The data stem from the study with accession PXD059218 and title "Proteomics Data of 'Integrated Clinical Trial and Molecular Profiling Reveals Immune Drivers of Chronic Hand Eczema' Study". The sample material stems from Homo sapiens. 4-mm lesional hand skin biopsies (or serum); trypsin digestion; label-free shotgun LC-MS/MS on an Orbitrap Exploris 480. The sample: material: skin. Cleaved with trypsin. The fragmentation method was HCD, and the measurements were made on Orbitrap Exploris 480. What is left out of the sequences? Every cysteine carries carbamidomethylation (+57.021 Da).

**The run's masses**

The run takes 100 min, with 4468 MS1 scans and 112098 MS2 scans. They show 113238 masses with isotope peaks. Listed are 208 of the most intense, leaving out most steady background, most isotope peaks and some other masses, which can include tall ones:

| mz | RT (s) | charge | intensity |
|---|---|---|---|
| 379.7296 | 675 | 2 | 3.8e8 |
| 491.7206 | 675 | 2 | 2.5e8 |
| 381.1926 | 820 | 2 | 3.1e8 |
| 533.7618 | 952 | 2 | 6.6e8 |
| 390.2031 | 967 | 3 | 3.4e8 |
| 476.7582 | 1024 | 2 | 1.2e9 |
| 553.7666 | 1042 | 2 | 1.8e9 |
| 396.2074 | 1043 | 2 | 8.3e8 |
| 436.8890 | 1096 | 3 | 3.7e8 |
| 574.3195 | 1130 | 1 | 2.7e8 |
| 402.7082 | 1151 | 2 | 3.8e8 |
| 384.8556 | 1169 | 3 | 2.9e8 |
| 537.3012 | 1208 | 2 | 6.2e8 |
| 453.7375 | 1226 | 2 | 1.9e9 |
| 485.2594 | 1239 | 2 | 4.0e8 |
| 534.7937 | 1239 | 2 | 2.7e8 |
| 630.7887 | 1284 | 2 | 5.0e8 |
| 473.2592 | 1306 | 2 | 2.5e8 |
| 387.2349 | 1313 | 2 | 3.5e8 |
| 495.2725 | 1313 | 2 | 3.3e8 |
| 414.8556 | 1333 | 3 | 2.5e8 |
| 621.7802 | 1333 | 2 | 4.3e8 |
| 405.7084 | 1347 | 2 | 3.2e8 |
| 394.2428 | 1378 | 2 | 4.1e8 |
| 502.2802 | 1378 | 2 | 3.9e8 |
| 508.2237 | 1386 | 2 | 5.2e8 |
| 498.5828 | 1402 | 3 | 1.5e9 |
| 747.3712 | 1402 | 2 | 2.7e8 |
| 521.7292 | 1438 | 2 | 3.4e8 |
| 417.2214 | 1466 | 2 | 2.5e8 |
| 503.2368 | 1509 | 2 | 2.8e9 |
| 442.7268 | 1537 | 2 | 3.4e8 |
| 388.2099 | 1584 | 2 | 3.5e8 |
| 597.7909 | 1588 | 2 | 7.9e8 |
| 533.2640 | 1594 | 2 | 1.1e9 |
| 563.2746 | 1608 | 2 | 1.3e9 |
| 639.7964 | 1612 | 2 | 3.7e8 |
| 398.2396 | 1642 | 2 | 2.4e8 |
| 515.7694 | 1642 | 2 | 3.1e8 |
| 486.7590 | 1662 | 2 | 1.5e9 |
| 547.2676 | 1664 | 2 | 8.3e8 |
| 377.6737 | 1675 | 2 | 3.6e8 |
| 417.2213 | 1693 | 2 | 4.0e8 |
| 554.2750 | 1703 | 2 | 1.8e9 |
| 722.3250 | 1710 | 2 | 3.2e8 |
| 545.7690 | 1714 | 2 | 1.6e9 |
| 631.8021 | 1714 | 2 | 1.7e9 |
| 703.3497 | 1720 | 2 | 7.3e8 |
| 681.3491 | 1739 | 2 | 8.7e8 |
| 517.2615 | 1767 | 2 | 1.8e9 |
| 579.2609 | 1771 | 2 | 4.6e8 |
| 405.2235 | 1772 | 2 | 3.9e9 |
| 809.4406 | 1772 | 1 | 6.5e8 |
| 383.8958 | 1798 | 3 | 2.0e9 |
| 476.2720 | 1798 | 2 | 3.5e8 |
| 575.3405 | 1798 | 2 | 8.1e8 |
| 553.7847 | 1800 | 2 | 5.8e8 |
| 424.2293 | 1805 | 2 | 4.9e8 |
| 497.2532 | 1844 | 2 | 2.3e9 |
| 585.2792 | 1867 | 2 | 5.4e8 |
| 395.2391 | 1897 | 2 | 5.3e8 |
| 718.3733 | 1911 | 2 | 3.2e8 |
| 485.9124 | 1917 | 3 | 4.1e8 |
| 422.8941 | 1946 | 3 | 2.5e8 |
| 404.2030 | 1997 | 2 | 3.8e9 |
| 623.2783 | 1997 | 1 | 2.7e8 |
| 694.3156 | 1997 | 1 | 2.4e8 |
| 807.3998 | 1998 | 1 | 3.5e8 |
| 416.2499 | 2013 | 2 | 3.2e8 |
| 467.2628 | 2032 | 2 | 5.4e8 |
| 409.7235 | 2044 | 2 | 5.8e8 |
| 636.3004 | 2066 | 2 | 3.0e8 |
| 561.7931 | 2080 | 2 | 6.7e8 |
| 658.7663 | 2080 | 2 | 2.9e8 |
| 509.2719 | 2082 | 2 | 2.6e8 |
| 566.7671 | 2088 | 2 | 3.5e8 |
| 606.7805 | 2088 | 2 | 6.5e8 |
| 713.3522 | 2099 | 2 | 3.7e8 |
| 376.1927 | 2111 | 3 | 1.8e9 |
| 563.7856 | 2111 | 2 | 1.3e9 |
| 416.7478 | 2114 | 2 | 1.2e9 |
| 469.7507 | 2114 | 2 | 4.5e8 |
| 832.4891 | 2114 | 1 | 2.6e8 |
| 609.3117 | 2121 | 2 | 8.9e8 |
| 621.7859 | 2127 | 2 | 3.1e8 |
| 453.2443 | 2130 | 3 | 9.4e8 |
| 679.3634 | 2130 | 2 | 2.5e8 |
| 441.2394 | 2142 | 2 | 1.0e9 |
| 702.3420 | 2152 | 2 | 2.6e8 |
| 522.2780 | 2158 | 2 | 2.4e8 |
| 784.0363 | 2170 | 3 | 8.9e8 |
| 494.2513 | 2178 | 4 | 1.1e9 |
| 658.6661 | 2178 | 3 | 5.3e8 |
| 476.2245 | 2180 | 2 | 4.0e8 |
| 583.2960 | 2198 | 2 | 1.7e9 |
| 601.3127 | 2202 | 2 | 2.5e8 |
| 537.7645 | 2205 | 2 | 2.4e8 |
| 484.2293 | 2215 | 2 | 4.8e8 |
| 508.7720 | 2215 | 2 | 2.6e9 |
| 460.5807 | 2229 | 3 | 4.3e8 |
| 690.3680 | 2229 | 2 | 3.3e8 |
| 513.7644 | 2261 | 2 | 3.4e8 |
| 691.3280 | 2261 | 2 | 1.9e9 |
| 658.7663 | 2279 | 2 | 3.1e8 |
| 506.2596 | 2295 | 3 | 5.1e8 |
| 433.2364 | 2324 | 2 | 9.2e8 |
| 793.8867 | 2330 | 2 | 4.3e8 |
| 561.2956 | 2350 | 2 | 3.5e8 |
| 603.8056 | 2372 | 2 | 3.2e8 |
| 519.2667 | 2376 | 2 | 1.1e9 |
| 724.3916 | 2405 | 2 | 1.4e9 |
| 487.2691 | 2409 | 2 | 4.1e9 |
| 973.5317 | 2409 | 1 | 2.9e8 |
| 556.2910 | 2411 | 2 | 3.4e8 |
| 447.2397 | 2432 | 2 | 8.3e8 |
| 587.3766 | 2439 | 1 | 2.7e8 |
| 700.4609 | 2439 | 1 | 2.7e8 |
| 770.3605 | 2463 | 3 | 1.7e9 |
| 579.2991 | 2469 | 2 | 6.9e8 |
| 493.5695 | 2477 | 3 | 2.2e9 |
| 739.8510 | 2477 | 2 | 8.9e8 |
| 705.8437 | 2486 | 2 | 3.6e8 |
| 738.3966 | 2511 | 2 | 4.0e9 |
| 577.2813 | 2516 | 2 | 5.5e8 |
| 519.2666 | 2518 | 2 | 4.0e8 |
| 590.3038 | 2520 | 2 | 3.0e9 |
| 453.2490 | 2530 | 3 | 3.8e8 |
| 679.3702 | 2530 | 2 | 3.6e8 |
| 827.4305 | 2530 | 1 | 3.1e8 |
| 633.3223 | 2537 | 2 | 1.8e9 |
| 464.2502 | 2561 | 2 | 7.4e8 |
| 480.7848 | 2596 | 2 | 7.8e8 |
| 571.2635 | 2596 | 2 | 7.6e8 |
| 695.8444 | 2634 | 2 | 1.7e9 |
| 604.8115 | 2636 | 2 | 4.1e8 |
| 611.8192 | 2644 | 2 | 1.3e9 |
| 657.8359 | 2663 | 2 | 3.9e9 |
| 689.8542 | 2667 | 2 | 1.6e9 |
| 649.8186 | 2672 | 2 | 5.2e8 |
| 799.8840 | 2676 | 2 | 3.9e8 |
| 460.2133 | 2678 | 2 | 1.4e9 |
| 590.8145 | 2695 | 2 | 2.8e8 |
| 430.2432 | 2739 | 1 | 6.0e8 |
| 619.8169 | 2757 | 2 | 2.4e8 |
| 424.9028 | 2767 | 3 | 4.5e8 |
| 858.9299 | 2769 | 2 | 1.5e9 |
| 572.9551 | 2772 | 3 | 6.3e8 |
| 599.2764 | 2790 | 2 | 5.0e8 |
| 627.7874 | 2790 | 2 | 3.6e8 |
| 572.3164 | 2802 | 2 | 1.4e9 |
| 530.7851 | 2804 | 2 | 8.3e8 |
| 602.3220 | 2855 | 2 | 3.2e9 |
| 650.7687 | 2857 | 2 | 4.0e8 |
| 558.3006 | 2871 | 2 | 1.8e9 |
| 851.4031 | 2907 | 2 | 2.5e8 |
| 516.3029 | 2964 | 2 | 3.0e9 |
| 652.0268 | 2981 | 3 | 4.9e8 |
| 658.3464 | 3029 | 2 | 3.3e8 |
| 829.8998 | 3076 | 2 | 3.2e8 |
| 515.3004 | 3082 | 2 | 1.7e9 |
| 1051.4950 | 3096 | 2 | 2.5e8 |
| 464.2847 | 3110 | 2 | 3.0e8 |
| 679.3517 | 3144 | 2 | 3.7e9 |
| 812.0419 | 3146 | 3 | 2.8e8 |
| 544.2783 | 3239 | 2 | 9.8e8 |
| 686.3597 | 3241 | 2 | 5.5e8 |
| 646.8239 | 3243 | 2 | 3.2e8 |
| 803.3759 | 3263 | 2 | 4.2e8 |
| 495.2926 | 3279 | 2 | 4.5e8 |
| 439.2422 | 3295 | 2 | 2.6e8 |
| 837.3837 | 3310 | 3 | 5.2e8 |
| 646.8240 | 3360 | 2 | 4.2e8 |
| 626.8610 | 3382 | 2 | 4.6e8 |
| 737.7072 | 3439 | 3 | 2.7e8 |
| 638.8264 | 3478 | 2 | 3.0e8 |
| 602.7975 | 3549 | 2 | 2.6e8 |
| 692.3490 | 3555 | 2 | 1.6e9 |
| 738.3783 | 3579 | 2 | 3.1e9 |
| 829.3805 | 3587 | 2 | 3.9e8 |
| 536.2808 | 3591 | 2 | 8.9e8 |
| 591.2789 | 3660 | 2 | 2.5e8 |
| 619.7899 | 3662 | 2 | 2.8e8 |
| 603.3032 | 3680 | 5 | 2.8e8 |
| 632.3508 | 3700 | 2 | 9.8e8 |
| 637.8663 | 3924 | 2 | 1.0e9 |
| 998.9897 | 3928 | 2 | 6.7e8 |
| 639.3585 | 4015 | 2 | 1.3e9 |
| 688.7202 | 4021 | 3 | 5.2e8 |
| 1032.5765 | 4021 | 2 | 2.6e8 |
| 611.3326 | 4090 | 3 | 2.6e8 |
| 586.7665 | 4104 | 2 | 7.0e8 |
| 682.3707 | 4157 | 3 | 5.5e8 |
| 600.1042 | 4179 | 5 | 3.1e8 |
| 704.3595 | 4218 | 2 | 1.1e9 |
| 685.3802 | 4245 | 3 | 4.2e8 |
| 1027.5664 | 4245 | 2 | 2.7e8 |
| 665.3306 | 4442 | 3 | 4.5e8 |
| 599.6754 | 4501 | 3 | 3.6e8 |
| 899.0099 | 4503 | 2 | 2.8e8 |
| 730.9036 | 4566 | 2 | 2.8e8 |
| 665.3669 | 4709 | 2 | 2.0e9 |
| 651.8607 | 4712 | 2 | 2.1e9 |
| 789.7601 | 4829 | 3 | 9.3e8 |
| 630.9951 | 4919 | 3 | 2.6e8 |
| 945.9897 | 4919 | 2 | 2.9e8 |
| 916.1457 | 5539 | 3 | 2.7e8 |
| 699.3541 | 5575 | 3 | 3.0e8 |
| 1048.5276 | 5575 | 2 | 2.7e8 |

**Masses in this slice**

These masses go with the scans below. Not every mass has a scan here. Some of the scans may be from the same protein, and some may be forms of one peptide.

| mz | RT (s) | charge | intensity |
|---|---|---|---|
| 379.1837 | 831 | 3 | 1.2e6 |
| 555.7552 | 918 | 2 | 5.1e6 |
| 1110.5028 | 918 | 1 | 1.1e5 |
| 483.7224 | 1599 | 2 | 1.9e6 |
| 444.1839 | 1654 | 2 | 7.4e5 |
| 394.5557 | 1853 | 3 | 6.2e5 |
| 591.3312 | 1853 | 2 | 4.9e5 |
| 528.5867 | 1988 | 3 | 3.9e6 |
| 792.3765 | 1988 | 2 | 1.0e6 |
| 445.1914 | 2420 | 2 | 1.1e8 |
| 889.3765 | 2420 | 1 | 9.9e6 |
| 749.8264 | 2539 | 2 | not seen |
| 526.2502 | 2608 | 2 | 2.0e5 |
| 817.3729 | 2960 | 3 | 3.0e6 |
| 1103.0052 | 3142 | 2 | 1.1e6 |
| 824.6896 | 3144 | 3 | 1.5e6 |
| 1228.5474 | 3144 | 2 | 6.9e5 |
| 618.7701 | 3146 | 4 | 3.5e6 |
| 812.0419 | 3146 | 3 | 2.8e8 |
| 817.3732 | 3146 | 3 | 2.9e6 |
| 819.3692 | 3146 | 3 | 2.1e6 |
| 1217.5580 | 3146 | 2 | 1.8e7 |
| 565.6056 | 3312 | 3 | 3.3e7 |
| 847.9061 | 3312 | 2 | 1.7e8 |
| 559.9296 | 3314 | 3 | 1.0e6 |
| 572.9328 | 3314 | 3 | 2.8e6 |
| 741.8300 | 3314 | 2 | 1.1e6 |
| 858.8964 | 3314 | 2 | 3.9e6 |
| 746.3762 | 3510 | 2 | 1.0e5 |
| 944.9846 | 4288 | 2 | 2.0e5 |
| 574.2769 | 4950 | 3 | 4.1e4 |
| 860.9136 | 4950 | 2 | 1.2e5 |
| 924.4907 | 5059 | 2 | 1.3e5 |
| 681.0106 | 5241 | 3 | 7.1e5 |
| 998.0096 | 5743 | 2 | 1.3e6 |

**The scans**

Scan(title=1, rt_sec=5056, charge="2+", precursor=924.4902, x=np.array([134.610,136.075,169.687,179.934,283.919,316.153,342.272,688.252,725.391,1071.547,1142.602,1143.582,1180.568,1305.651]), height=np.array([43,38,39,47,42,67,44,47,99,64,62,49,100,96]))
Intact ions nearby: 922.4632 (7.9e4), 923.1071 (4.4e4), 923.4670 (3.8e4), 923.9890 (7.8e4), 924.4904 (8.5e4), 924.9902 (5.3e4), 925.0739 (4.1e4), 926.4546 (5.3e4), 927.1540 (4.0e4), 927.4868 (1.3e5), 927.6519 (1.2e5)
First choice: SLDLLYAFQAPGPLGER picked at isotope +1 90%
Fragment ions: 136.075 = imm(Y), 316.153 = b3, 725.391 = y7, 1071.547 = y10, 1142.602 = y11, 1305.651 = y12

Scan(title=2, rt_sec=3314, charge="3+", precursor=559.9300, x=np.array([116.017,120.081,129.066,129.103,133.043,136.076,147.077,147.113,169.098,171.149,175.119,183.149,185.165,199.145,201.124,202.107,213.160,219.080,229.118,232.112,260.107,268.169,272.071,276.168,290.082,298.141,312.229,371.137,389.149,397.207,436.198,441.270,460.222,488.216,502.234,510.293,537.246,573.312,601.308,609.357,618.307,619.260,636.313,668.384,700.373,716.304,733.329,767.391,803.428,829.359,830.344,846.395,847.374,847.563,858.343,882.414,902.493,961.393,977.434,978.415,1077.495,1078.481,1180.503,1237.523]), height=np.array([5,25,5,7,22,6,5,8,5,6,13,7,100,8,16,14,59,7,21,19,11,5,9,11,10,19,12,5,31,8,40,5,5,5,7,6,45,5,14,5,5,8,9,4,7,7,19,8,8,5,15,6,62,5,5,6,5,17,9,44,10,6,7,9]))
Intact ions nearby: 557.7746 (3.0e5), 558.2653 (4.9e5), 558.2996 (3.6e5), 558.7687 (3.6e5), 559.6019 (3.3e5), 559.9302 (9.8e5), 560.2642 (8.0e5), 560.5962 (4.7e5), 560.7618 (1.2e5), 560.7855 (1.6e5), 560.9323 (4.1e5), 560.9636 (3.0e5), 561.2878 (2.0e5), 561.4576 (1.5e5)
First choice: LVVECVMNN[-17.0265]VTCTR 75%
Fragment ions: 133.043 = imm(C(cam)), 171.149 = int. VV-CO, 175.119 = y1, 185.165 = a2, 199.145 = int. VV, 201.124 = int. VT, 213.160 = b2, 229.118 = int. VE, 232.112 = int. CV-CO, 260.107 = int. CV, 272.071 = int. EC-H2O, 276.168 = y2, 290.082 = int. EC, 298.141 = int. N[-17.0265]VT, 312.229 = b3, 371.137 = int. VEC-H2O, 389.149 = int. VEC, 436.198 = y3, 441.270 = b4, 488.216 = int. VVEC, 537.246 = y4, 573.312 = a5, 601.308 = b5, 618.307 = y5-H2O, 619.260 = y10²⁺, 636.313 = y5, 700.373 = b6, 716.304 = y6-NH3, 733.329 = y6, 829.359 = y7-H2O, 830.344 = y7-NH3, 847.374 = y7, 961.393 = y8-NH3, 978.415 = y8, 1077.495 = y9, 1237.523 = y10

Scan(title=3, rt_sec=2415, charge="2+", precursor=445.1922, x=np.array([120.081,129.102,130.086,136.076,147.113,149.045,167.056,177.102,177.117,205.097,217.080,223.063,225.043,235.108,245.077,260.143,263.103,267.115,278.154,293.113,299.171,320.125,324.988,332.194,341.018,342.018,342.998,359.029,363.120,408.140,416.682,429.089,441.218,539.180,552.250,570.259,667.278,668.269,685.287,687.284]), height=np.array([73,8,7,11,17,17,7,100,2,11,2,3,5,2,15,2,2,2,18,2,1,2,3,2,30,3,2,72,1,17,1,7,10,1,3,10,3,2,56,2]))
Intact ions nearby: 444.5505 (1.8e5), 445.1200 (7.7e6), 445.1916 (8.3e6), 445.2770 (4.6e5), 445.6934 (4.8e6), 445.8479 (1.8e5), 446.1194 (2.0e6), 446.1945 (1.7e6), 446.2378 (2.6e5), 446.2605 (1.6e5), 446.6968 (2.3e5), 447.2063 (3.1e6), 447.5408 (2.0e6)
First choice: GFDEYMK 99%
Fragment ions: 120.081 = imm(F), 129.102 = y1-H2O, 130.086 = y1-NH3, 136.076 = imm(Y), 147.113 = y1, 177.102 = a2, 205.097 = b2, 217.080 = int. DE-CO, 235.108 = int. FD-CO, 245.077 = int. DE, 260.143 = y2-H2O, 263.103 = int. FD, 278.154 = y2, 293.113 = int. EY, 320.125 = b3, 408.140 = int. DEY, 416.682 = y6²⁺, 441.218 = y3, 539.180 = int. DEYM, 552.250 = y4-H2O, 570.259 = y4, 667.278 = y5-H2O, 685.287 = y5

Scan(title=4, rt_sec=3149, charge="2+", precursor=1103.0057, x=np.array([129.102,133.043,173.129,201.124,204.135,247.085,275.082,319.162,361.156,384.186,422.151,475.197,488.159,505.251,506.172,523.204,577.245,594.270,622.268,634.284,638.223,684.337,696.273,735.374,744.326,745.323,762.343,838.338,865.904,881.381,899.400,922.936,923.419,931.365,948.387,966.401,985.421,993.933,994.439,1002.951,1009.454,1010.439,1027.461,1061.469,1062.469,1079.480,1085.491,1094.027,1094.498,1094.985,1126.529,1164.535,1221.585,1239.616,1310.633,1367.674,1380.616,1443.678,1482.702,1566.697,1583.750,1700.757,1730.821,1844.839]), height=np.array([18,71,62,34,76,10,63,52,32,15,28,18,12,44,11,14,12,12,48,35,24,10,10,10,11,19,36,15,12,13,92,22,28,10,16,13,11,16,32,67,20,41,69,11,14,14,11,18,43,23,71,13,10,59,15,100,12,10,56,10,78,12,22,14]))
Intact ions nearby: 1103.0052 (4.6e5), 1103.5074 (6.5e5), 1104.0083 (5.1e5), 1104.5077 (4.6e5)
First choice: TVCNFTDGALVQHQEWDGK 99%
Fragment ions: 129.102 = y1-H2O, 133.043 = imm(C(cam)), 173.129 = a2, 201.124 = b2, 204.135 = y2, 247.085 = int. CN-CO, 275.082 = int. CN, 319.162 = y3, 361.156 = b3, 422.151 = int. CNF, 475.197 = b4, 594.270 = a5, 622.268 = b5, 634.284 = y5, 684.337 = y12²⁺, 744.326 = y6-H2O, 745.323 = y6-NH3, 762.343 = y6, 838.338 = b7, 865.904 = y15²⁺, 899.400 = y7, 922.936 = y16²⁺, 948.387 = b9-H2O, 966.401 = b9, 993.933 = y17-H2O²⁺, 994.439 = y17-NH3²⁺, 1002.951 = y17²⁺, 1009.454 = y8-H2O, 1010.439 = y8-NH3, 1027.461 = y8, 1061.469 = b10-H2O, 1062.469 = b10-NH3, 1079.480 = b10, 1094.498 = prec-NH3²⁺, 1126.529 = y9, 1239.616 = y10, 1367.674 = y12, 1443.678 = b13, 1482.702 = y13, 1583.750 = y14, 1700.757 = b15, 1730.821 = y15

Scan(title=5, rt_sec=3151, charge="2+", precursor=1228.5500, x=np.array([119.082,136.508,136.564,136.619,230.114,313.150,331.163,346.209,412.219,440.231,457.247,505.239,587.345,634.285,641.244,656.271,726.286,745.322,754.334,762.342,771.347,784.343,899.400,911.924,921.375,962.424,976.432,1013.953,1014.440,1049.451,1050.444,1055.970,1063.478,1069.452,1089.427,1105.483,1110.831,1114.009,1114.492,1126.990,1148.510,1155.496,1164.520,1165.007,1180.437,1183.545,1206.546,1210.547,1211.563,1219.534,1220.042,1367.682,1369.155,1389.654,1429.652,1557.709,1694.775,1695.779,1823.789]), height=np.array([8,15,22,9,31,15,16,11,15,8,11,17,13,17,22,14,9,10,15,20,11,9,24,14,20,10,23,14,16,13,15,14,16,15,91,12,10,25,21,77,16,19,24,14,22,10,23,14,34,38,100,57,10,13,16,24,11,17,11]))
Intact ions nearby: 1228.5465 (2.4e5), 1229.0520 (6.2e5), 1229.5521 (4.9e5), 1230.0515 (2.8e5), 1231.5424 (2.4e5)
Relative to scan 4, this peptide measures about 251.09 Da heavier. The peaks in common include scan 4's y5, y6, y7 and y12. Moved by the same mass: that scan's b7 to 1089.427 (b9 here), b13 to 1694.775 (b15 here).
First choice: TQTVCNFTDGALVQHQEWDGK and a sodium ion in place of a proton (+21.982 Da), position not fixed by the fragments 90%
Fragment ions: 230.114 = b2, 313.150 = b3-H2O, 331.163 = b3, 412.219 = b4-H2O, 505.239 = y4, 634.285 = y5, 745.322 = y6-NH3, 762.342 = y6, 899.400 = y7, 911.924 = b16²⁺, 976.432 = b17²⁺, 1013.953 = y17²⁺, 1063.478 = y18²⁺, 1069.452 = b18²⁺, 1089.427 = b9, 1105.483 = y19-NH3²⁺, 1114.009 = y19²⁺, 1126.990 = b19²⁺, 1155.496 = b20²⁺, 1219.534 = prec-H2O²⁺, 1220.042 = prec-NH3²⁺, 1367.682 = y12, 1429.652 = b13, 1557.709 = b14, 1694.775 = b15, 1695.779 = b15 13C

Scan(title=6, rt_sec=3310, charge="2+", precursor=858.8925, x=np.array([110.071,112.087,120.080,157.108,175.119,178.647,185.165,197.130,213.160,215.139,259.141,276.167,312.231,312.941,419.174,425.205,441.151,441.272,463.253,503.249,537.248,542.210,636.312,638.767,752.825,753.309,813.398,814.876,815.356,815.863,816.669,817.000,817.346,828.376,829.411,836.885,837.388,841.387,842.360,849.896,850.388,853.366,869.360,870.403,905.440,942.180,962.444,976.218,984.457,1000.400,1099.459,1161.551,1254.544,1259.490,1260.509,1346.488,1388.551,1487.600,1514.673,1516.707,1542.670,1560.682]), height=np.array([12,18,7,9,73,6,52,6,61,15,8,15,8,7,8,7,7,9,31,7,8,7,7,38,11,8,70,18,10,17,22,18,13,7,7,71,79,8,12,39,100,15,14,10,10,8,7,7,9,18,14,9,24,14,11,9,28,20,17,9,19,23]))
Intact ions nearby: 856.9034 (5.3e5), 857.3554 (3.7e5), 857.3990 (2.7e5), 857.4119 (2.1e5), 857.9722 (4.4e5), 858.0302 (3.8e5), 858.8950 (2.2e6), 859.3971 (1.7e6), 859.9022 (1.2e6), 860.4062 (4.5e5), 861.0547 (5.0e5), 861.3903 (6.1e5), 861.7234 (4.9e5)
First choice: LVVECVMNNVTCTR, carrying a sodium ion in place of a proton (+21.982 Da) at an undetermined site 90%
Fragment ions: 112.087 = imm(R-NH3), 157.108 = y1-H2O, 175.119 = y1, 185.165 = a2, 213.160 = b2, 259.141 = y2-NH3, 276.167 = y2, 312.231 = b3, 419.174 = y3-NH3, 463.253 = b4, 537.248 = y4, 636.312 = y5, 752.825 = y12²⁺, 849.896 = prec-H2O²⁺, 850.388 = prec-NH3²⁺, 1254.544 = y10, 1388.551 = y11-NH3, 1487.600 = y12-NH3, 1514.673 = a13, 1542.670 = b13

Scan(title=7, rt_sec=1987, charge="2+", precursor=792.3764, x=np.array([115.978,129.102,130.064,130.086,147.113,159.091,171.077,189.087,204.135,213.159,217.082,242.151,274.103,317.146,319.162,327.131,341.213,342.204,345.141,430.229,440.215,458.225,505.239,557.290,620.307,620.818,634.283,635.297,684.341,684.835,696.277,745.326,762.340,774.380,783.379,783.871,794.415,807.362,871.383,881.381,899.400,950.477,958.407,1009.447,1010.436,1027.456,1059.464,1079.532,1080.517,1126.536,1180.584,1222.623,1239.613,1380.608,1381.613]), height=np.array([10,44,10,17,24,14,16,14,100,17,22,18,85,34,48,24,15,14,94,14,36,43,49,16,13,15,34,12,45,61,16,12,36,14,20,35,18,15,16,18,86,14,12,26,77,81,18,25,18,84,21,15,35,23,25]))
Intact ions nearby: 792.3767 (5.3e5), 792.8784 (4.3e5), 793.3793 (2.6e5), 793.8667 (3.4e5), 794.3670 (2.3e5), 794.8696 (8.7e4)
Relative to scan 4, the neutral mass is about 621.26 Da lighter. Shared peaks include scan 4's y3, y5, y6, y7, y8, y9, y10 and y12²⁺. Moved by the same mass: scan 4's b7 to 217.082 (b2 here), b9 to 345.141 (b4 here), b10 to 458.225 (b5 here).
First choice: TDGALVQHQEWDGK 99%
Fragment ions: 129.102 = y1-H2O, 130.086 = y1-NH3, 147.113 = y1, 159.091 = imm(W), 189.087 = a2, 204.135 = y2, 213.159 = int. LV, 217.082 = b2, 242.151 = int. GAL, 274.103 = b3, 317.146 = a4, 319.162 = y3, 327.131 = b4-H2O, 345.141 = b4, 430.229 = a5, 440.215 = b5-H2O, 458.225 = b5, 505.239 = y4, 557.290 = b6, 620.307 = y10²⁺, 634.283 = y5, 684.341 = y12²⁺, 745.326 = y6-NH3, 762.340 = y6, 783.379 = prec-H2O²⁺, 783.871 = prec-NH3²⁺, 881.381 = y7-H2O, 899.400 = y7, 950.477 = b9, 1009.447 = y8-H2O, 1010.436 = y8-NH3, 1027.456 = y8, 1126.536 = y9, 1239.613 = y10, 1380.608 = b12, 1381.613 = b12 13C

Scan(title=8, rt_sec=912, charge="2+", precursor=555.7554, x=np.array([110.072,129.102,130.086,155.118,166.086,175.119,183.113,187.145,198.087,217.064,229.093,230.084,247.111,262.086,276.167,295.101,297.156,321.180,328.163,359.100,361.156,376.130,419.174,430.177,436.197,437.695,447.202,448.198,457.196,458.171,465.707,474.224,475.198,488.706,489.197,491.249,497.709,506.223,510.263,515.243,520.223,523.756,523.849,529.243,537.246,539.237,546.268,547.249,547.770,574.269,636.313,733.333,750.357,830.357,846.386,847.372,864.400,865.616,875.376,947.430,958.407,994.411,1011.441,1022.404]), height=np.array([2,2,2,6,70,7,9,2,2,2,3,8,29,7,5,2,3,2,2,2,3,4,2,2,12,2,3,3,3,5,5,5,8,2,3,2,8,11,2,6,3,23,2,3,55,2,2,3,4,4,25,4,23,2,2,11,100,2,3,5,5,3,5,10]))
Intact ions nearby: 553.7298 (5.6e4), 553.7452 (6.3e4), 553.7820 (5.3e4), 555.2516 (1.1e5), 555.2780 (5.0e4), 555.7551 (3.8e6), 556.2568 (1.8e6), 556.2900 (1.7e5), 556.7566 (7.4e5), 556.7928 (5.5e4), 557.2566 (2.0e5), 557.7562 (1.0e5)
Compared with scan 6, the neutral mass is about 606.27 Da lighter. Shared peaks include that scan's y1, y2, y4 and y5.
First choice: VM[+15.9949]NNVTCTR 99%
Fragment ions: 175.119 = y1, 183.113 = b2-CH4SO, 229.093 = int. NN, 247.111 = b2, 262.086 = int. M[+15.9949]N, 276.167 = y2, 297.156 = b3-CH4SO, 328.163 = int. NNV, 361.156 = b3, 376.130 = int. M[+15.9949]NN, 419.174 = y3-NH3, 436.197 = y3, 447.202 = a4, 458.171 = b4-NH3, 474.224 = y8-CH4SO²⁺, 475.198 = b4, 497.709 = y8-NH3²⁺, 506.223 = y8²⁺, 520.223 = y4-NH3, 523.756 = prec-CH4SO²⁺, 537.246 = y4, 546.268 = a5, 574.269 = b5, 636.313 = y5, 733.333 = y6-NH3, 750.357 = y6, 846.386 = y7-H2O, 847.372 = y7-NH3, 864.400 = y7, 994.411 = y8-NH3, 1011.441 = y8

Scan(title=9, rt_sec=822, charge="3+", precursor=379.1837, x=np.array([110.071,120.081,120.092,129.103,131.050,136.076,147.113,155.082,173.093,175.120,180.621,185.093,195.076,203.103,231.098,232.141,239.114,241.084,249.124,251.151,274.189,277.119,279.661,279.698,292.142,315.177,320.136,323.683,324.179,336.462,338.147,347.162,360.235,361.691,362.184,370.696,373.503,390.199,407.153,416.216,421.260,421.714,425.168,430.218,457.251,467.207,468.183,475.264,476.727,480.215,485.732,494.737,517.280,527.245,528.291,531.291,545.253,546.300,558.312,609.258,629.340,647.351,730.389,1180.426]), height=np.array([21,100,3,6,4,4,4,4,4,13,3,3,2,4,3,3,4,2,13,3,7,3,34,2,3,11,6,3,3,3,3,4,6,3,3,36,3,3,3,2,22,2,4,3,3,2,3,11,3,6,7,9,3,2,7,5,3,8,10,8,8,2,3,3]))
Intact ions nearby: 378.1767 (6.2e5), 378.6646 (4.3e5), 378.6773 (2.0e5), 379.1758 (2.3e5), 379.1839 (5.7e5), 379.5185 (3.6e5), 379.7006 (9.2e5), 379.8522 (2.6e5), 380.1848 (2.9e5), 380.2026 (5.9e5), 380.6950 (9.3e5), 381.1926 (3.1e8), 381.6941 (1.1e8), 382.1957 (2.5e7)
First choice: no peptide assigned

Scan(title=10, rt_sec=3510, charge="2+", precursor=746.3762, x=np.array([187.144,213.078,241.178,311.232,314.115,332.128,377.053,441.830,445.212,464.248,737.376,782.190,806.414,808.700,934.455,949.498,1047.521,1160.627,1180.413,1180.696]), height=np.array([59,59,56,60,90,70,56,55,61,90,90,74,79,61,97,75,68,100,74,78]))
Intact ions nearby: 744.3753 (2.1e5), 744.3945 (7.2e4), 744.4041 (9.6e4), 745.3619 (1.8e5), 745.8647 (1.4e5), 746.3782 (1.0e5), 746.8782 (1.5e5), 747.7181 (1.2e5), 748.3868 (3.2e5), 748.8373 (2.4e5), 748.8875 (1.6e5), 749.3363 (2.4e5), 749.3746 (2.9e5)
First choice: EMALLATSLP[+15.9949]EGIM 20%; else EMALLATSLPEGIM[+15.9949] 5%
Too few site-determining ions to place the modification firmly.
Fragment ions (first sequence): 314.115 = b3-H2O, 332.128 = b3, 445.212 = b4, 737.376 = prec-H2O²⁺, 934.455 = y9, 1047.521 = y10, 1160.627 = y11

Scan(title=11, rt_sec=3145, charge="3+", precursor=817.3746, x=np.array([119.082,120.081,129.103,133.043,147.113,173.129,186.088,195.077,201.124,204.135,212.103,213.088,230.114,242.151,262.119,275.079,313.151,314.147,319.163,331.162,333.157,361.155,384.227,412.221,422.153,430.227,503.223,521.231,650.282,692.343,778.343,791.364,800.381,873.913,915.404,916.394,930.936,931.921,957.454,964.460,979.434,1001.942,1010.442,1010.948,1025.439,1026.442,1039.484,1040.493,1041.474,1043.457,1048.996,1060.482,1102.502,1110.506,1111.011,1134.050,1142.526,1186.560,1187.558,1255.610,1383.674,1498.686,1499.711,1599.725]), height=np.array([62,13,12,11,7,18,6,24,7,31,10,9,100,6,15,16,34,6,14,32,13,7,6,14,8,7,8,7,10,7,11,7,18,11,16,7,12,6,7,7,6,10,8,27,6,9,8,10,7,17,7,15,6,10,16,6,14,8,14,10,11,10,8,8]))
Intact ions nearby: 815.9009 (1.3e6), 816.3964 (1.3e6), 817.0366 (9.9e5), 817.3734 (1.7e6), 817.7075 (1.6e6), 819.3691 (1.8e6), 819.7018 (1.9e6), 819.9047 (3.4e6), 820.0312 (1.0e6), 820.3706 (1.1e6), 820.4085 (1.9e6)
Compared with scan 5, the neutral mass is about 5.98 Da lighter. Recurring here: scan 5's b2 and b3. Moved by the same mass, divided by the ion's charge: scan 5's y17²⁺ to 1010.948, y18²⁺ to 1060.482, y19²⁺ to 1111.011.
First choice: TQTVCNFTDGALVQHQEW[+15.9949]DGK 90%
Fragment ions: 120.081 = imm(F), 129.103 = y1-H2O, 133.043 = imm(C(cam)), 147.113 = y1, 173.129 = int. TV-CO, 201.124 = int. TV, 204.135 = y2, 212.103 = b2-H2O, 213.088 = b2-NH3, 230.114 = b2, 242.151 = int. GAL, 262.119 = int. NF, 275.079 = int. CN, 313.151 = b3-H2O, 319.163 = y3, 331.162 = b3, 361.155 = int. TVC, 412.221 = b4-H2O, 422.153 = int. CNF, 430.227 = b4, 503.223 = y4-H2O, 521.231 = y4, 650.282 = y5, 692.343 = y12²⁺, 778.343 = y6, 791.364 = y14-H2O²⁺, 800.381 = y14²⁺, 873.913 = y15²⁺, 915.404 = y7, 930.936 = y16²⁺, 1001.942 = y17-H2O²⁺, 1010.948 = y17²⁺, 1025.439 = y8-H2O, 1026.442 = y8-NH3, 1043.457 = y8, 1060.482 = y18²⁺, 1102.502 = y19-NH3²⁺, 1111.011 = y19²⁺, 1142.526 = y9, 1255.610 = y10, 1383.674 = y12, 1498.686 = y13, 1599.725 = y14

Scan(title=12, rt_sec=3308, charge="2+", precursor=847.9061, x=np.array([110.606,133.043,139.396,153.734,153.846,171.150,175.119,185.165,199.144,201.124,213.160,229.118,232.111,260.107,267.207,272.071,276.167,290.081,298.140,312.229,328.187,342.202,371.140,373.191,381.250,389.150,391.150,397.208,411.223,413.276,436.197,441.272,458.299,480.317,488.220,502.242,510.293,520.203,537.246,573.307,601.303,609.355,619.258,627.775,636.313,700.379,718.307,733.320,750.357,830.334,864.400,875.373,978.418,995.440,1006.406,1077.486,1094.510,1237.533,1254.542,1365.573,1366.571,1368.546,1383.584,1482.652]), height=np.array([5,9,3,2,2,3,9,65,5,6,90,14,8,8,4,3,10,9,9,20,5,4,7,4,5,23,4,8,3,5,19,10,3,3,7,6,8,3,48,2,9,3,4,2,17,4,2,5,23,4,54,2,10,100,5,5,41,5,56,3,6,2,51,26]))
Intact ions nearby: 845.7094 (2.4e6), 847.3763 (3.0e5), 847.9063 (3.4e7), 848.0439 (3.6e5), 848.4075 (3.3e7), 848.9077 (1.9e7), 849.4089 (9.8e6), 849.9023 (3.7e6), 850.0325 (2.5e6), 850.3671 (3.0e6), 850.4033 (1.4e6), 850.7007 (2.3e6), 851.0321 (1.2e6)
Against scan 6, this peptide measures about 21.97 Da lighter. Shared peaks include that scan's b2, b3, y1, y2, y4, y5 and y10. Moved by the same mass: that scan's b4 to 441.272.
First choice: LVVECVMNNVTCTR 99%
Fragment ions: 133.043 = imm(C(cam)), 171.150 = int. VV-CO, 175.119 = y1, 185.165 = a2, 199.144 = int. VV, 201.124 = int. VT, 213.160 = b2, 229.118 = int. VE, 232.111 = int. CV-CO, 260.107 = int. CV, 272.071 = int. EC-H2O, 276.167 = y2, 290.081 = int. EC, 312.229 = b3, 328.187 = int. VVE, 371.140 = int. VEC-H2O, 389.150 = int. VEC, 391.150 = int. CVM, 413.276 = a4, 436.197 = y3, 441.272 = b4, 488.220 = int. VVEC, 537.246 = y4, 573.307 = a5, 601.303 = b5, 619.258 = y10-NH3²⁺, 627.775 = y10²⁺, 636.313 = y5, 750.357 = y6, 864.400 = y7, 978.418 = y8-NH3, 995.440 = y8, 1077.486 = y9-NH3, 1094.510 = y9, 1254.542 = y10, 1365.573 = y11-H2O, 1383.584 = y11, 1482.652 = y12

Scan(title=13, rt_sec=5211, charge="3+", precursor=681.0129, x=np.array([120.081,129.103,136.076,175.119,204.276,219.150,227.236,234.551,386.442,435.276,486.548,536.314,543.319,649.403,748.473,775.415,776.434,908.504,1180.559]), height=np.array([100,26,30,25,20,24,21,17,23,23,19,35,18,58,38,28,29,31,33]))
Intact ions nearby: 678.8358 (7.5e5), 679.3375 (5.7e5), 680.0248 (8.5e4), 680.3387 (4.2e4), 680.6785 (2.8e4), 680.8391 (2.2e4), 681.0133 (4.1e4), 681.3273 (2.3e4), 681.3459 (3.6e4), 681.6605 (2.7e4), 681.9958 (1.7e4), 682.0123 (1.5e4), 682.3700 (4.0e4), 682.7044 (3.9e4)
First choice: ESGAVFEAGGLNCVLTFIR picked at isotope +1 90%
Fragment ions: 120.081 = imm(F), 175.119 = y1, 435.276 = y3, 649.403 = y5, 748.473 = y6, 908.504 = y7

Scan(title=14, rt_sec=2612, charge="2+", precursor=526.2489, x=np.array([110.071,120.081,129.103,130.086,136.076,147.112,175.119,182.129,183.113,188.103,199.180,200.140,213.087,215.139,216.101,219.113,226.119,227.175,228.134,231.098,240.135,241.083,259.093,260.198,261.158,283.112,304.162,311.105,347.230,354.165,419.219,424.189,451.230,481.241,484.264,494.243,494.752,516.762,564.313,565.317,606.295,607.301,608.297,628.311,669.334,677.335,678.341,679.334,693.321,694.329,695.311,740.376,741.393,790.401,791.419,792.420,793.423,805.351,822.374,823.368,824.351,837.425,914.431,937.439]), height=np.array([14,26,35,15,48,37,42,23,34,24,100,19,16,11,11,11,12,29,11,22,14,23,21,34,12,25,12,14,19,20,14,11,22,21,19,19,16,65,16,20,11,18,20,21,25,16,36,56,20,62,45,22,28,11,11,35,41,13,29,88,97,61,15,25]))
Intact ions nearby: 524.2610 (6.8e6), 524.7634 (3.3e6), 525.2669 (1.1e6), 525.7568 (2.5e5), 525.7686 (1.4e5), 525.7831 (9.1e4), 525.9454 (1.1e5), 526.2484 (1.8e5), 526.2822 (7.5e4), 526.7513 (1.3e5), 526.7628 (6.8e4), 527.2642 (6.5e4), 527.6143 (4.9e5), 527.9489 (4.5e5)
First choice: M[+15.9949]YLFYGNK 90%
Fragment ions: 120.081 = imm(F), 129.103 = y1-H2O, 130.086 = y1-NH3, 136.076 = imm(Y), 147.112 = y1, 261.158 = y2, 283.112 = a2, 311.105 = b2, 424.189 = b3, 481.241 = y4, 628.311 = y5, 741.393 = y6

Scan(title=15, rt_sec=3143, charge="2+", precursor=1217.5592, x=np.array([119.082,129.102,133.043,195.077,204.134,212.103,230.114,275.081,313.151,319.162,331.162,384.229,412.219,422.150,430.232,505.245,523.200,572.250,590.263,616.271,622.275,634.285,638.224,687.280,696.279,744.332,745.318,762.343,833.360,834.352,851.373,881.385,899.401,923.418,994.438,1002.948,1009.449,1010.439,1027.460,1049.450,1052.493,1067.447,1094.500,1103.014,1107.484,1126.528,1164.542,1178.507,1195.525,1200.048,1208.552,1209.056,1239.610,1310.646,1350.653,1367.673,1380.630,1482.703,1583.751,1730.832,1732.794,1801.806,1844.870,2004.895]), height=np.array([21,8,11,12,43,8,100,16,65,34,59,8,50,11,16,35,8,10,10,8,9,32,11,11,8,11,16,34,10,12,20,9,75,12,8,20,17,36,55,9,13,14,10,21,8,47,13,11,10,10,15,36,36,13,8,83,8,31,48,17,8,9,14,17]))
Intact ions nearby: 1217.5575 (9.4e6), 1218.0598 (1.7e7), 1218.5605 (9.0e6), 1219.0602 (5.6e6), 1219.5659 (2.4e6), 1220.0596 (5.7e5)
Relative to scan 11, the neutral mass is about 16.00 Da lighter. Recurring here: that scan's b2, b3, b4, y2 and y3. Moved by the same mass: that scan's y4 to 505.245, y5 to 634.285, y6 to 762.343, y7 to 899.401, y8 to 1027.460.
First choice: TQTVCNFTDGALVQHQEWDGK 99%
Fragment ions: 129.102 = y1-H2O, 133.043 = imm(C(cam)), 204.134 = y2, 212.103 = b2-H2O, 230.114 = b2, 275.081 = int. CN, 313.151 = b3-H2O, 319.162 = y3, 331.162 = b3, 412.219 = b4-H2O, 422.150 = int. CNF, 430.232 = b4, 505.245 = y4, 523.200 = int. CNFT, 572.250 = b5-H2O, 590.263 = b5, 616.271 = y5-H2O, 634.285 = y5, 687.280 = b6-NH3, 744.332 = y6-H2O, 745.318 = y6-NH3, 762.343 = y6, 833.360 = b7-H2O, 834.352 = b7-NH3, 851.373 = b7, 881.385 = y7-H2O, 899.401 = y7, 994.438 = y17-NH3²⁺, 1002.948 = y17²⁺, 1009.449 = y8-H2O, 1010.439 = y8-NH3, 1027.460 = y8, 1049.450 = b9-H2O, 1052.493 = y18²⁺, 1067.447 = b9, 1094.500 = y19-NH3²⁺, 1103.014 = y19²⁺, 1107.484 = b19-NH3²⁺, 1126.528 = y9, 1208.552 = prec-H2O²⁺, 1209.056 = prec-NH3²⁺, 1239.610 = y10, 1310.646 = y11, 1350.653 = y12-NH3, 1367.673 = y12, 1482.703 = y13, 1583.751 = y14, 1730.832 = y15, 1844.870 = y16, 2004.895 = y17

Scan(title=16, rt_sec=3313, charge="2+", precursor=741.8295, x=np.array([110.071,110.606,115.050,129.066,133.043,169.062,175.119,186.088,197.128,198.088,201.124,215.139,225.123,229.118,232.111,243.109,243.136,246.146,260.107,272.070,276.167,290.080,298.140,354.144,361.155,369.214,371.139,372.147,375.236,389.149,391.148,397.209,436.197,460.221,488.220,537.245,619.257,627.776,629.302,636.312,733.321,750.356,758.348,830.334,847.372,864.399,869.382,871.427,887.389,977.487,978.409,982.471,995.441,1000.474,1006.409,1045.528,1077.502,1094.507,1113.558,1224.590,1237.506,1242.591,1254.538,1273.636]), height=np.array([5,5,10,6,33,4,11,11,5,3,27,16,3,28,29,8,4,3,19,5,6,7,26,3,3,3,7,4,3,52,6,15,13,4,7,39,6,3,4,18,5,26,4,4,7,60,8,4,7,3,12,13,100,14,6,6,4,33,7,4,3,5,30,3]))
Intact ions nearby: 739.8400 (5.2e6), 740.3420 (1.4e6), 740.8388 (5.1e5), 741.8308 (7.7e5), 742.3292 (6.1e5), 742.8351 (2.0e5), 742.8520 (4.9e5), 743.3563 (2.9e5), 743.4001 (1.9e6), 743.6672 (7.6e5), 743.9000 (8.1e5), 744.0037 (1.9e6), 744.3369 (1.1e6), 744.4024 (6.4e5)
Relative to scan 12, this peptide measures about 212.15 Da lighter. Shared peaks include scan 12's y4, y5, y6, y7, y8, y9, y10 and y10²⁺. Shifted by that mass: scan 12's b4 to 229.118 (b2 here), b5 to 389.149 (b3 here).
First choice: VECVMNNVTCTR 99%
Fragment ions: 133.043 = imm(C(cam)), 175.119 = y1, 201.124 = a2, 229.118 = b2, 232.111 = int. CV-CO, 260.107 = int. CV, 272.070 = int. EC-H2O, 276.167 = y2, 290.080 = int. EC, 361.155 = a3, 371.139 = b3-H2O, 389.149 = b3, 391.148 = int. CVM, 436.197 = y3, 460.221 = a4, 488.220 = b4, 537.245 = y4, 619.257 = b5, 627.776 = y10²⁺, 636.312 = y5, 733.321 = prec-NH3²⁺, 750.356 = y6, 847.372 = y7-NH3, 864.399 = y7, 978.409 = y8-NH3, 995.441 = y8, 1094.507 = y9, 1237.506 = y10-NH3, 1254.538 = y10

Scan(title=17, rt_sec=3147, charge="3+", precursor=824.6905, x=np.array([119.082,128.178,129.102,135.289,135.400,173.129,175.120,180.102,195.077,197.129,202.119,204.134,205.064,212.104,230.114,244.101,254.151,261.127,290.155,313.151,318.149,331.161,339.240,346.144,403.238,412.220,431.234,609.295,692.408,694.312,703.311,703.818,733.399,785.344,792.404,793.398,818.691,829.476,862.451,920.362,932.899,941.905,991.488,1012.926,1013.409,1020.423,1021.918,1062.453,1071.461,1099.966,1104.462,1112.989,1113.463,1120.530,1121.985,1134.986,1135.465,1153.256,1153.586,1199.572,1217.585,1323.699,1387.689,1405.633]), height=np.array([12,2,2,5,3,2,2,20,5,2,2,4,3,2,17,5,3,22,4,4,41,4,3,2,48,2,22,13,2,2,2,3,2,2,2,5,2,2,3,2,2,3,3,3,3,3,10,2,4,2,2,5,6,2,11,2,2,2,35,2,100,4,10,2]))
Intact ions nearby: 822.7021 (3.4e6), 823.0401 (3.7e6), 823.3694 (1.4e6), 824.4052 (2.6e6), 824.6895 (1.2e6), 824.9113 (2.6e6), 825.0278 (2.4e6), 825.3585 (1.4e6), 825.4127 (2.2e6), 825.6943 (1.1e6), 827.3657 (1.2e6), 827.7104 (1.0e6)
First choice: none found

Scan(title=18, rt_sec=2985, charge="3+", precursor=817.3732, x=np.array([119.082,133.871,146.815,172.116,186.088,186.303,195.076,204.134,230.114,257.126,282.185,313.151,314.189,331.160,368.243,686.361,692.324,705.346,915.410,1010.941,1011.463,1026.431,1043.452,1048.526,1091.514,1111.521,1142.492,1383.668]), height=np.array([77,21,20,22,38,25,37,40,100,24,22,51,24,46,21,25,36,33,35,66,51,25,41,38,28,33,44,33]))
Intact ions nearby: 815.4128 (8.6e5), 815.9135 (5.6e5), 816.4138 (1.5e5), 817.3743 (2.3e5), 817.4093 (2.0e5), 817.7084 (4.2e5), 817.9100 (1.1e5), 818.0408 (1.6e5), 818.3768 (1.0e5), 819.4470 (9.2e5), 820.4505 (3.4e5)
First choice: TQTVCNFTDGALVQHQEW[+15.9949]DGK 35%
Fragment ions: 204.134 = y2, 230.114 = b2, 313.151 = b3-H2O, 331.160 = b3, 692.324 = y12²⁺, 915.410 = y7, 1010.941 = y17²⁺, 1026.431 = y8-NH3, 1043.452 = y8, 1383.668 = y12

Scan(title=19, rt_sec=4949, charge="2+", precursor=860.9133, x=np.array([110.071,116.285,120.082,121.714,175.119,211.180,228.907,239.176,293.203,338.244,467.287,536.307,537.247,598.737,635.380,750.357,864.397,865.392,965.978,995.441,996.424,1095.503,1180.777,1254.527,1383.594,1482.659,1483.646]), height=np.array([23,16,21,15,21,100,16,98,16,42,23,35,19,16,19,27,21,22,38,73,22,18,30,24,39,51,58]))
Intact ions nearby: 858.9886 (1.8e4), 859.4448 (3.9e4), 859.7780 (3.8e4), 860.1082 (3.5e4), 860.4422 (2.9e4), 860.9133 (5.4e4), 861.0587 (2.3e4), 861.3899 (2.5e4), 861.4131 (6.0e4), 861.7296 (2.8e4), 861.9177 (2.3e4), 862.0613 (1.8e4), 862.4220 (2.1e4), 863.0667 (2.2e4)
Relative to scan 12, the neutral mass is about 26.01 Da heavier. Recurring here: scan 12's y1, y4, y6, y7, y8, y10, y11 and y12. Shifted by that mass: that scan's b2 to 239.176, b3 to 338.244, b4 to 467.287.
First choice: [+26.0157]-LVVECVMNNVTCTR 85%
Fragment ions: 175.119 = y1, 211.180 = a2, 239.176 = b2, 338.244 = b3, 467.287 = b4, 537.247 = y4, 750.357 = y6, 864.397 = y7, 995.441 = y8, 1254.527 = y10, 1383.594 = y11, 1482.659 = y12

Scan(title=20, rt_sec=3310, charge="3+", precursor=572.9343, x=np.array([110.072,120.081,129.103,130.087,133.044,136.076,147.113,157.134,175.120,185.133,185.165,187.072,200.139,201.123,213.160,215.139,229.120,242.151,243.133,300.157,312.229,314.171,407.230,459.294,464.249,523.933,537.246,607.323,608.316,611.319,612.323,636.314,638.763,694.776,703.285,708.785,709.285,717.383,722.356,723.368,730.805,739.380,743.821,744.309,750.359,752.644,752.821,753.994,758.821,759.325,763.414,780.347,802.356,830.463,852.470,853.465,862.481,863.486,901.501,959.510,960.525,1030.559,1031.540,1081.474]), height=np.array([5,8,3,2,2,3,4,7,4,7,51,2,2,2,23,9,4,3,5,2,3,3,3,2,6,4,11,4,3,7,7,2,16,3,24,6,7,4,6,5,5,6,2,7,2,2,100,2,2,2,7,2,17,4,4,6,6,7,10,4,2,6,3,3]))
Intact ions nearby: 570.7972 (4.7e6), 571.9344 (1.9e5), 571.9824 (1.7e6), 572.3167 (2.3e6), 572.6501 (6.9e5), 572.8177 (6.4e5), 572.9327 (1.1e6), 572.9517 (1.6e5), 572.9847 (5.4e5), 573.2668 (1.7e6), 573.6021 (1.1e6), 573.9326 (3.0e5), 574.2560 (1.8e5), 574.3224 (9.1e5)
The same neutral mass as scan 6, at another charge and at about the same time. Recurring here: that scan's b2, b3, y1, y4, y5 and y12²⁺.
First choice: LVVECVMNNVTCTR with a sodium ion in place of a proton (+21.982 Da); the site is not settled 90%
Fragment ions: 133.044 = imm(C(cam)), 175.120 = y1, 185.165 = a2, 201.123 = int. VT, 213.160 = b2, 312.229 = b3, 537.246 = y4, 636.314 = y5, 694.776 = y11-NH3²⁺, 703.285 = y11²⁺, 722.356 = b6, 743.821 = y12-H2O²⁺, 744.309 = y12-NH3²⁺, 750.359 = y6, 752.821 = y12²⁺, 802.356 = y13²⁺, 1081.474 = b9

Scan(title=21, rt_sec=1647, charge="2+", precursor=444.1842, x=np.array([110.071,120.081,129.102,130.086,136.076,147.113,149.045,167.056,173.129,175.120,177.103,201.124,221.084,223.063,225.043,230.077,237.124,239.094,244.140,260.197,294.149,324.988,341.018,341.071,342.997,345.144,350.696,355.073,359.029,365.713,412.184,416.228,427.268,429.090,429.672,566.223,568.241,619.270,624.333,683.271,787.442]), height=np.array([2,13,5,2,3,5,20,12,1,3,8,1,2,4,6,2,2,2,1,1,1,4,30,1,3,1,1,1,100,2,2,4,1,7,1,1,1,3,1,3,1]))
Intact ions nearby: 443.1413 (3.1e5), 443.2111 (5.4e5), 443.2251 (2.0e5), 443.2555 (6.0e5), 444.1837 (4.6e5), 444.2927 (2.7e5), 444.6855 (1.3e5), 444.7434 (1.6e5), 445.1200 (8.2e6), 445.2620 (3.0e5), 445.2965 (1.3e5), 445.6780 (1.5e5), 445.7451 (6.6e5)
First choice: GFDE[-18.0106]YM[+15.9949]K 25%; else GFD[-18.0106]EYM[+15.9949]K 10%
Too few site-determining ions to place the modification firmly.
Fragment ions (first sequence): 120.081 = imm(F), 129.102 = y1-H2O, 130.086 = y1-NH3, 136.076 = imm(Y), 147.113 = y1, 177.103 = a2, 294.149 = y2, 412.184 = prec-CH4SO²⁺, 568.241 = y4, 619.270 = y5-CH4SO, 683.271 = y5

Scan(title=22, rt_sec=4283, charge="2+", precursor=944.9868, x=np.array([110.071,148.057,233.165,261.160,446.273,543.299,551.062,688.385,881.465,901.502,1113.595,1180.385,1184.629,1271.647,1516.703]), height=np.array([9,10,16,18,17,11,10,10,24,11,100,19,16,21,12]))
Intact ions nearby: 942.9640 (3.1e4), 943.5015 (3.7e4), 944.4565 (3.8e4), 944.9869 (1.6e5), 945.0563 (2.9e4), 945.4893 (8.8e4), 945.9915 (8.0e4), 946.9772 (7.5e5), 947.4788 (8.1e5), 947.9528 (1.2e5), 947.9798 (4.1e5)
First choice: IFLDESAPDNVLEVTAR 90%
Fragment ions: 233.165 = a2, 261.160 = b2, 446.273 = y4, 688.385 = y6, 901.502 = y8, 1113.595 = y10, 1184.629 = y11, 1271.647 = y12

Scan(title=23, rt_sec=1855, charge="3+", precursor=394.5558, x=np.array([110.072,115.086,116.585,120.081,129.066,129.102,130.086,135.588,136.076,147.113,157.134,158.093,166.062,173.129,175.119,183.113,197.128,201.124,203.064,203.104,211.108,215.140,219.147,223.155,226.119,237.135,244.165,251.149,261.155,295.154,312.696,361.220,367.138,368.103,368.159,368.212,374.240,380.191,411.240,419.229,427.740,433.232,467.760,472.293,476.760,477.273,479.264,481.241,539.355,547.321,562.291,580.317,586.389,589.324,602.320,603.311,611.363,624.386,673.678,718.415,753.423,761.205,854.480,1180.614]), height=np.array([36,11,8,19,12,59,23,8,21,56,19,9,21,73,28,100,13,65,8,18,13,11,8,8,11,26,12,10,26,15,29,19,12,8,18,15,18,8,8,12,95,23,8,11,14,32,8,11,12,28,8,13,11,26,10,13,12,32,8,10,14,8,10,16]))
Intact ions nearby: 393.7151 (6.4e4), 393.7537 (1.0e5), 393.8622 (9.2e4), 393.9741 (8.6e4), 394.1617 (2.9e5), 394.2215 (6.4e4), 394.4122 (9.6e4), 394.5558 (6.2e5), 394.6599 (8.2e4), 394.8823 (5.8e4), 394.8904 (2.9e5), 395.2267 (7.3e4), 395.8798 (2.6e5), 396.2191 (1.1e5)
First choice: EVVTEHLINK 99%
Fragment ions: 110.072 = imm(H), 129.102 = y1-H2O, 130.086 = y1-NH3, 147.113 = y1, 201.124 = a2, 211.108 = b2-H2O, 244.165 = y4²⁺, 261.155 = y2, 312.696 = y5²⁺, 368.159 = int. TEH, 368.212 = y6-H2O²⁺, 374.240 = y3, 380.191 = int. EHL, 419.229 = y7-NH3²⁺, 427.740 = y7²⁺, 477.273 = y8²⁺, 481.241 = int. TEHL, 624.386 = y5, 753.423 = y6, 854.480 = y7

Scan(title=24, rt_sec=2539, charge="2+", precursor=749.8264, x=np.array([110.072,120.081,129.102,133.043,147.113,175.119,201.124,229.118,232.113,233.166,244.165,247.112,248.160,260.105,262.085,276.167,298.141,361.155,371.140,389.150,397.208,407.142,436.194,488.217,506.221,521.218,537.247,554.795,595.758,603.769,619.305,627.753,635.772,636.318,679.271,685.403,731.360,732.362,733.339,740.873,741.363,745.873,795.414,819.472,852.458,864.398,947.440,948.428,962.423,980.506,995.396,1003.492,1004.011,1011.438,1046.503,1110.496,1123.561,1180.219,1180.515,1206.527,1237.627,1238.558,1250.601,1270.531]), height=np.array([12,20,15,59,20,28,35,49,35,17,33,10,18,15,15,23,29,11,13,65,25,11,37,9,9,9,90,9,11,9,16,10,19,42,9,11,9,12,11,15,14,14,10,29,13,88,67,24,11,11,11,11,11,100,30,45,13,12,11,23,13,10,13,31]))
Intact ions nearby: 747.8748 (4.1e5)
Relative to scan 16, the neutral mass is about 15.99 Da heavier. Recurring here: scan 16's b3, b4, y1, y2, y3, y4, y5 and y7. Shifted by that mass, divided by the ion's charge: scan 16's y8 to 1011.438, y9 to 1110.496, y10 to 1270.531, y10²⁺ to 635.772.
First choice: VECVM[+15.9949]NNVTCTR 99%
Fragment ions: 133.043 = imm(C(cam)), 175.119 = y1, 201.124 = a2, 229.118 = b2, 232.113 = int. CV-CO, 247.112 = int. VM[+15.9949], 260.105 = int. CV, 262.085 = int. M[+15.9949]N, 276.167 = y2, 361.155 = a3, 371.140 = b3-H2O, 389.150 = b3, 407.142 = int. CVM[+15.9949], 436.194 = y3, 488.217 = b4, 506.221 = y8²⁺, 537.247 = y4, 603.769 = y10-CH4SO²⁺, 635.772 = y10²⁺, 636.318 = y5, 733.339 = y6-NH3, 864.398 = y7, 947.440 = y8-CH4SO, 1011.438 = y8, 1046.503 = y9-CH4SO, 1110.496 = y9, 1206.527 = y10-CH4SO, 1270.531 = y10

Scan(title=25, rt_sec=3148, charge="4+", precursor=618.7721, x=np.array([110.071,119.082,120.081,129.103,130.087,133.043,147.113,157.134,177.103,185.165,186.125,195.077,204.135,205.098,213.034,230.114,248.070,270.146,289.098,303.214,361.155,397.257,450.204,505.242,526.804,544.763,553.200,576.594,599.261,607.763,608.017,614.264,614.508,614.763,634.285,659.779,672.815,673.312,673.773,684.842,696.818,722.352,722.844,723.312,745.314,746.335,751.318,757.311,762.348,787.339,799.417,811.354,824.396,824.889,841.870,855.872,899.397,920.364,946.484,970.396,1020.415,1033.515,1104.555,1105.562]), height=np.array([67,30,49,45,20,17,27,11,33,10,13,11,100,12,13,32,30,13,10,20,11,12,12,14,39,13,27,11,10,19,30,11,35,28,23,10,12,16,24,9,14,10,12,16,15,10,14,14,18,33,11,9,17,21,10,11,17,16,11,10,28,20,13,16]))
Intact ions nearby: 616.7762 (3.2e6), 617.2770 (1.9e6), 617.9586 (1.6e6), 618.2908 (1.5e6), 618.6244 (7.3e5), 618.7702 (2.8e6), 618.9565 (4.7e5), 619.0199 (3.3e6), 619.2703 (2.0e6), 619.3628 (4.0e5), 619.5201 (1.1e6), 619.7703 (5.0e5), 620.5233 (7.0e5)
First choice: TQTVCNFTDGALVQHQEWDGK and a potassium ion in place of a proton (+37.956 Da), position not fixed by the fragments 40%
Fragment ions: 110.071 = imm(H), 120.081 = imm(F), 129.103 = y1-H2O, 130.087 = y1-NH3, 133.043 = imm(C(cam)), 147.113 = y1, 186.125 = y2-H2O, 204.135 = y2, 230.114 = b2, 361.155 = int. TVC, 450.204 = y7²⁺, 505.242 = y4, 614.264 = prec-H2O⁴⁺, 634.285 = y5, 745.314 = y6-NH3, 762.348 = y6, 811.354 = y14²⁺, 855.872 = b15²⁺, 899.397 = y7

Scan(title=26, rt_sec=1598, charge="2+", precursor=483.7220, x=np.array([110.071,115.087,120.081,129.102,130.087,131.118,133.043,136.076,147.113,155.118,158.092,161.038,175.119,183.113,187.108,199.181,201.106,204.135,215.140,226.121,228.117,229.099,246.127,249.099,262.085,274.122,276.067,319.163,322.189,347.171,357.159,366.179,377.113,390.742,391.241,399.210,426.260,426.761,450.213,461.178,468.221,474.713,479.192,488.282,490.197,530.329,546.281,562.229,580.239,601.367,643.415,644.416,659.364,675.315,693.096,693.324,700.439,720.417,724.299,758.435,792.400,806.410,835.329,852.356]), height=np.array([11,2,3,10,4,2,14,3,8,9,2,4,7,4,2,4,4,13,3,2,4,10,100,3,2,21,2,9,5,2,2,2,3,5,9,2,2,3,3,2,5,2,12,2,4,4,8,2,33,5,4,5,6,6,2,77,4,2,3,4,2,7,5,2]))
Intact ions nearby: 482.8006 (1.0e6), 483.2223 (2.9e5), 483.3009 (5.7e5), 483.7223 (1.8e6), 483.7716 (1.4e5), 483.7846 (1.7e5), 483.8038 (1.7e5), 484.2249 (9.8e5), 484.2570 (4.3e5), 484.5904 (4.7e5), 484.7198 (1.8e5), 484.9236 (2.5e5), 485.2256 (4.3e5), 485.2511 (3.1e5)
First choice: CIITCDGK 99%
Fragment ions: 129.102 = y1-H2O, 130.087 = y1-NH3, 133.043 = a1, 147.113 = y1, 187.108 = y2-NH3, 204.135 = y2, 215.140 = int. IT, 246.127 = a2, 262.085 = int. TC, 274.122 = b2, 276.067 = int. CD, 319.163 = y3, 377.113 = int. TCD, 461.178 = y4-H2O, 474.713 = prec-H2O²⁺, 479.192 = y4, 490.197 = int. ITCD, 562.229 = y5-H2O, 580.239 = y5, 675.315 = y6-H2O, 693.324 = y6, 806.410 = y7

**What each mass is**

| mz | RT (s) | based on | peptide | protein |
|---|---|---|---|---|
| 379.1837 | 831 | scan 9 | unknown | - |
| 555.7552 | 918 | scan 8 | VM[+15.9949]NNVTCTR | FABP5 |
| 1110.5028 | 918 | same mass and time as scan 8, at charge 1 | VM[+15.9949]NNVTCTR | FABP5 |
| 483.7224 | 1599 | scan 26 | CIITCDGK | FABP5 |
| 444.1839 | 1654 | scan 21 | GFDE[-18.0106]YM[+15.9949]K (only a guess) | FABP5, if the peptide is right |
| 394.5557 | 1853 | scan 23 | EVVTEHLINK | CUL3 |
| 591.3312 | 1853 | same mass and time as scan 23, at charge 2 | EVVTEHLINK | CUL3 |
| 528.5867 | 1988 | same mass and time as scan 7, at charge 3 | TDGALVQHQEWDGK | FABP5 (or a close relative) |
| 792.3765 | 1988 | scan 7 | TDGALVQHQEWDGK | FABP5 (or a close relative) |
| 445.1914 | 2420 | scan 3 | GFDEYMK | FABP5 |
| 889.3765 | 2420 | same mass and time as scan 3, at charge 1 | GFDEYMK | FABP5 |
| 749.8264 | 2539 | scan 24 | VECVM[+15.9949]NNVTCTR | FABP5 |
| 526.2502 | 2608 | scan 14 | M[+15.9949]YLFYGNK | AP2A1 |
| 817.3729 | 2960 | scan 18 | TQTVCNFTDGALVQHQEW[+15.9949]DGK (only a guess) | FABP5 (or a close relative), if the peptide is right |
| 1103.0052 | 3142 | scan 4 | TVCNFTDGALVQHQEWDGK | FABP5 (or a close relative) |
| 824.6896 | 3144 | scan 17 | unknown | - |
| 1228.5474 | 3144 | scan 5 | TQTVCNFTDGALVQHQEWDGK, carrying a sodium ion in place of a proton (+21.982 Da) at an undetermined site | FABP5 (or a close relative) |
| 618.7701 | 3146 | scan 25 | TQTVCNFTDGALVQHQEWDGK with a potassium ion in place of a proton (+37.956 Da); the site is not settled (only a guess) | FABP5 (or a close relative), if the peptide is right |
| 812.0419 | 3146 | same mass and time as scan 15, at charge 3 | TQTVCNFTDGALVQHQEWDGK | FABP5 (or a close relative) |
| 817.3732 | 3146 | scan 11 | TQTVCNFTDGALVQHQEW[+15.9949]DGK | FABP5 (or a close relative) |
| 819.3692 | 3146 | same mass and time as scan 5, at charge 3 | TQTVCNFTDGALVQHQEWDGK, carrying a sodium ion in place of a proton (+21.982 Da) at an undetermined site | FABP5 (or a close relative) |
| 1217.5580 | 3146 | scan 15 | TQTVCNFTDGALVQHQEWDGK | FABP5 (or a close relative) |
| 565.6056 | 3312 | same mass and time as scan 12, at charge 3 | LVVECVMNNVTCTR | FABP5 |
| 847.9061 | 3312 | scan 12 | LVVECVMNNVTCTR | FABP5 |
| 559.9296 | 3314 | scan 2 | LVVECVMNN[-17.0265]VTCTR (uncertain) | FABP5, if the peptide is right |
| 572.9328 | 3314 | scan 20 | LVVECVMNNVTCTR with a sodium ion in place of a proton (+21.982 Da); the site is not settled | FABP5 |
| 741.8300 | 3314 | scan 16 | VECVMNNVTCTR | FABP5 |
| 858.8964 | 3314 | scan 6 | LVVECVMNNVTCTR plus a sodium ion in place of a proton (+21.982 Da), site not determined | FABP5 |
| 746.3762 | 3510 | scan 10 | EMALLATSLP[+15.9949]EGIM (only a guess) | UBE2O, if the peptide is right |
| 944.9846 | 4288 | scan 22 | IFLDESAPDNVLEVTAR | HECTD1 |
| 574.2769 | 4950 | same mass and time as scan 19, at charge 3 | [+26.0157]-LVVECVMNNVTCTR | FABP5 |
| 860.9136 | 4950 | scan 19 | [+26.0157]-LVVECVMNNVTCTR | FABP5 |
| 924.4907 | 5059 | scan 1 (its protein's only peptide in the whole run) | SLDLLYAFQAPGPLGER picked at isotope +1 | RNF39 (rests on one peptide) |
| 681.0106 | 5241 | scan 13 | ESGAVFEAGGLNCVLTFIR picked at isotope +1 | HECTD1 |
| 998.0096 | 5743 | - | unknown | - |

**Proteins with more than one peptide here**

- Scans 3, 4, 5, 6, 7, 8, 11, 12, 15, 16, 19, 20, 24 and 26: 8 peptides of Fatty acid-binding protein 5 (FABP5, Q01469). These scans cover residues 18-24, 43-50, 83-103 and 116-129 of its 135 residues. 3 of the peptides could also come from a close relative. Scans 2, 18, 21 and 25 may belong here too.
- Scans 13 and 22: 2 peptides of E3 ubiquitin-protein ligase HECTD1 (HECTD1, Q9ULT8). These scans cover residues 60-76 and 134-152 of its 2610 residues.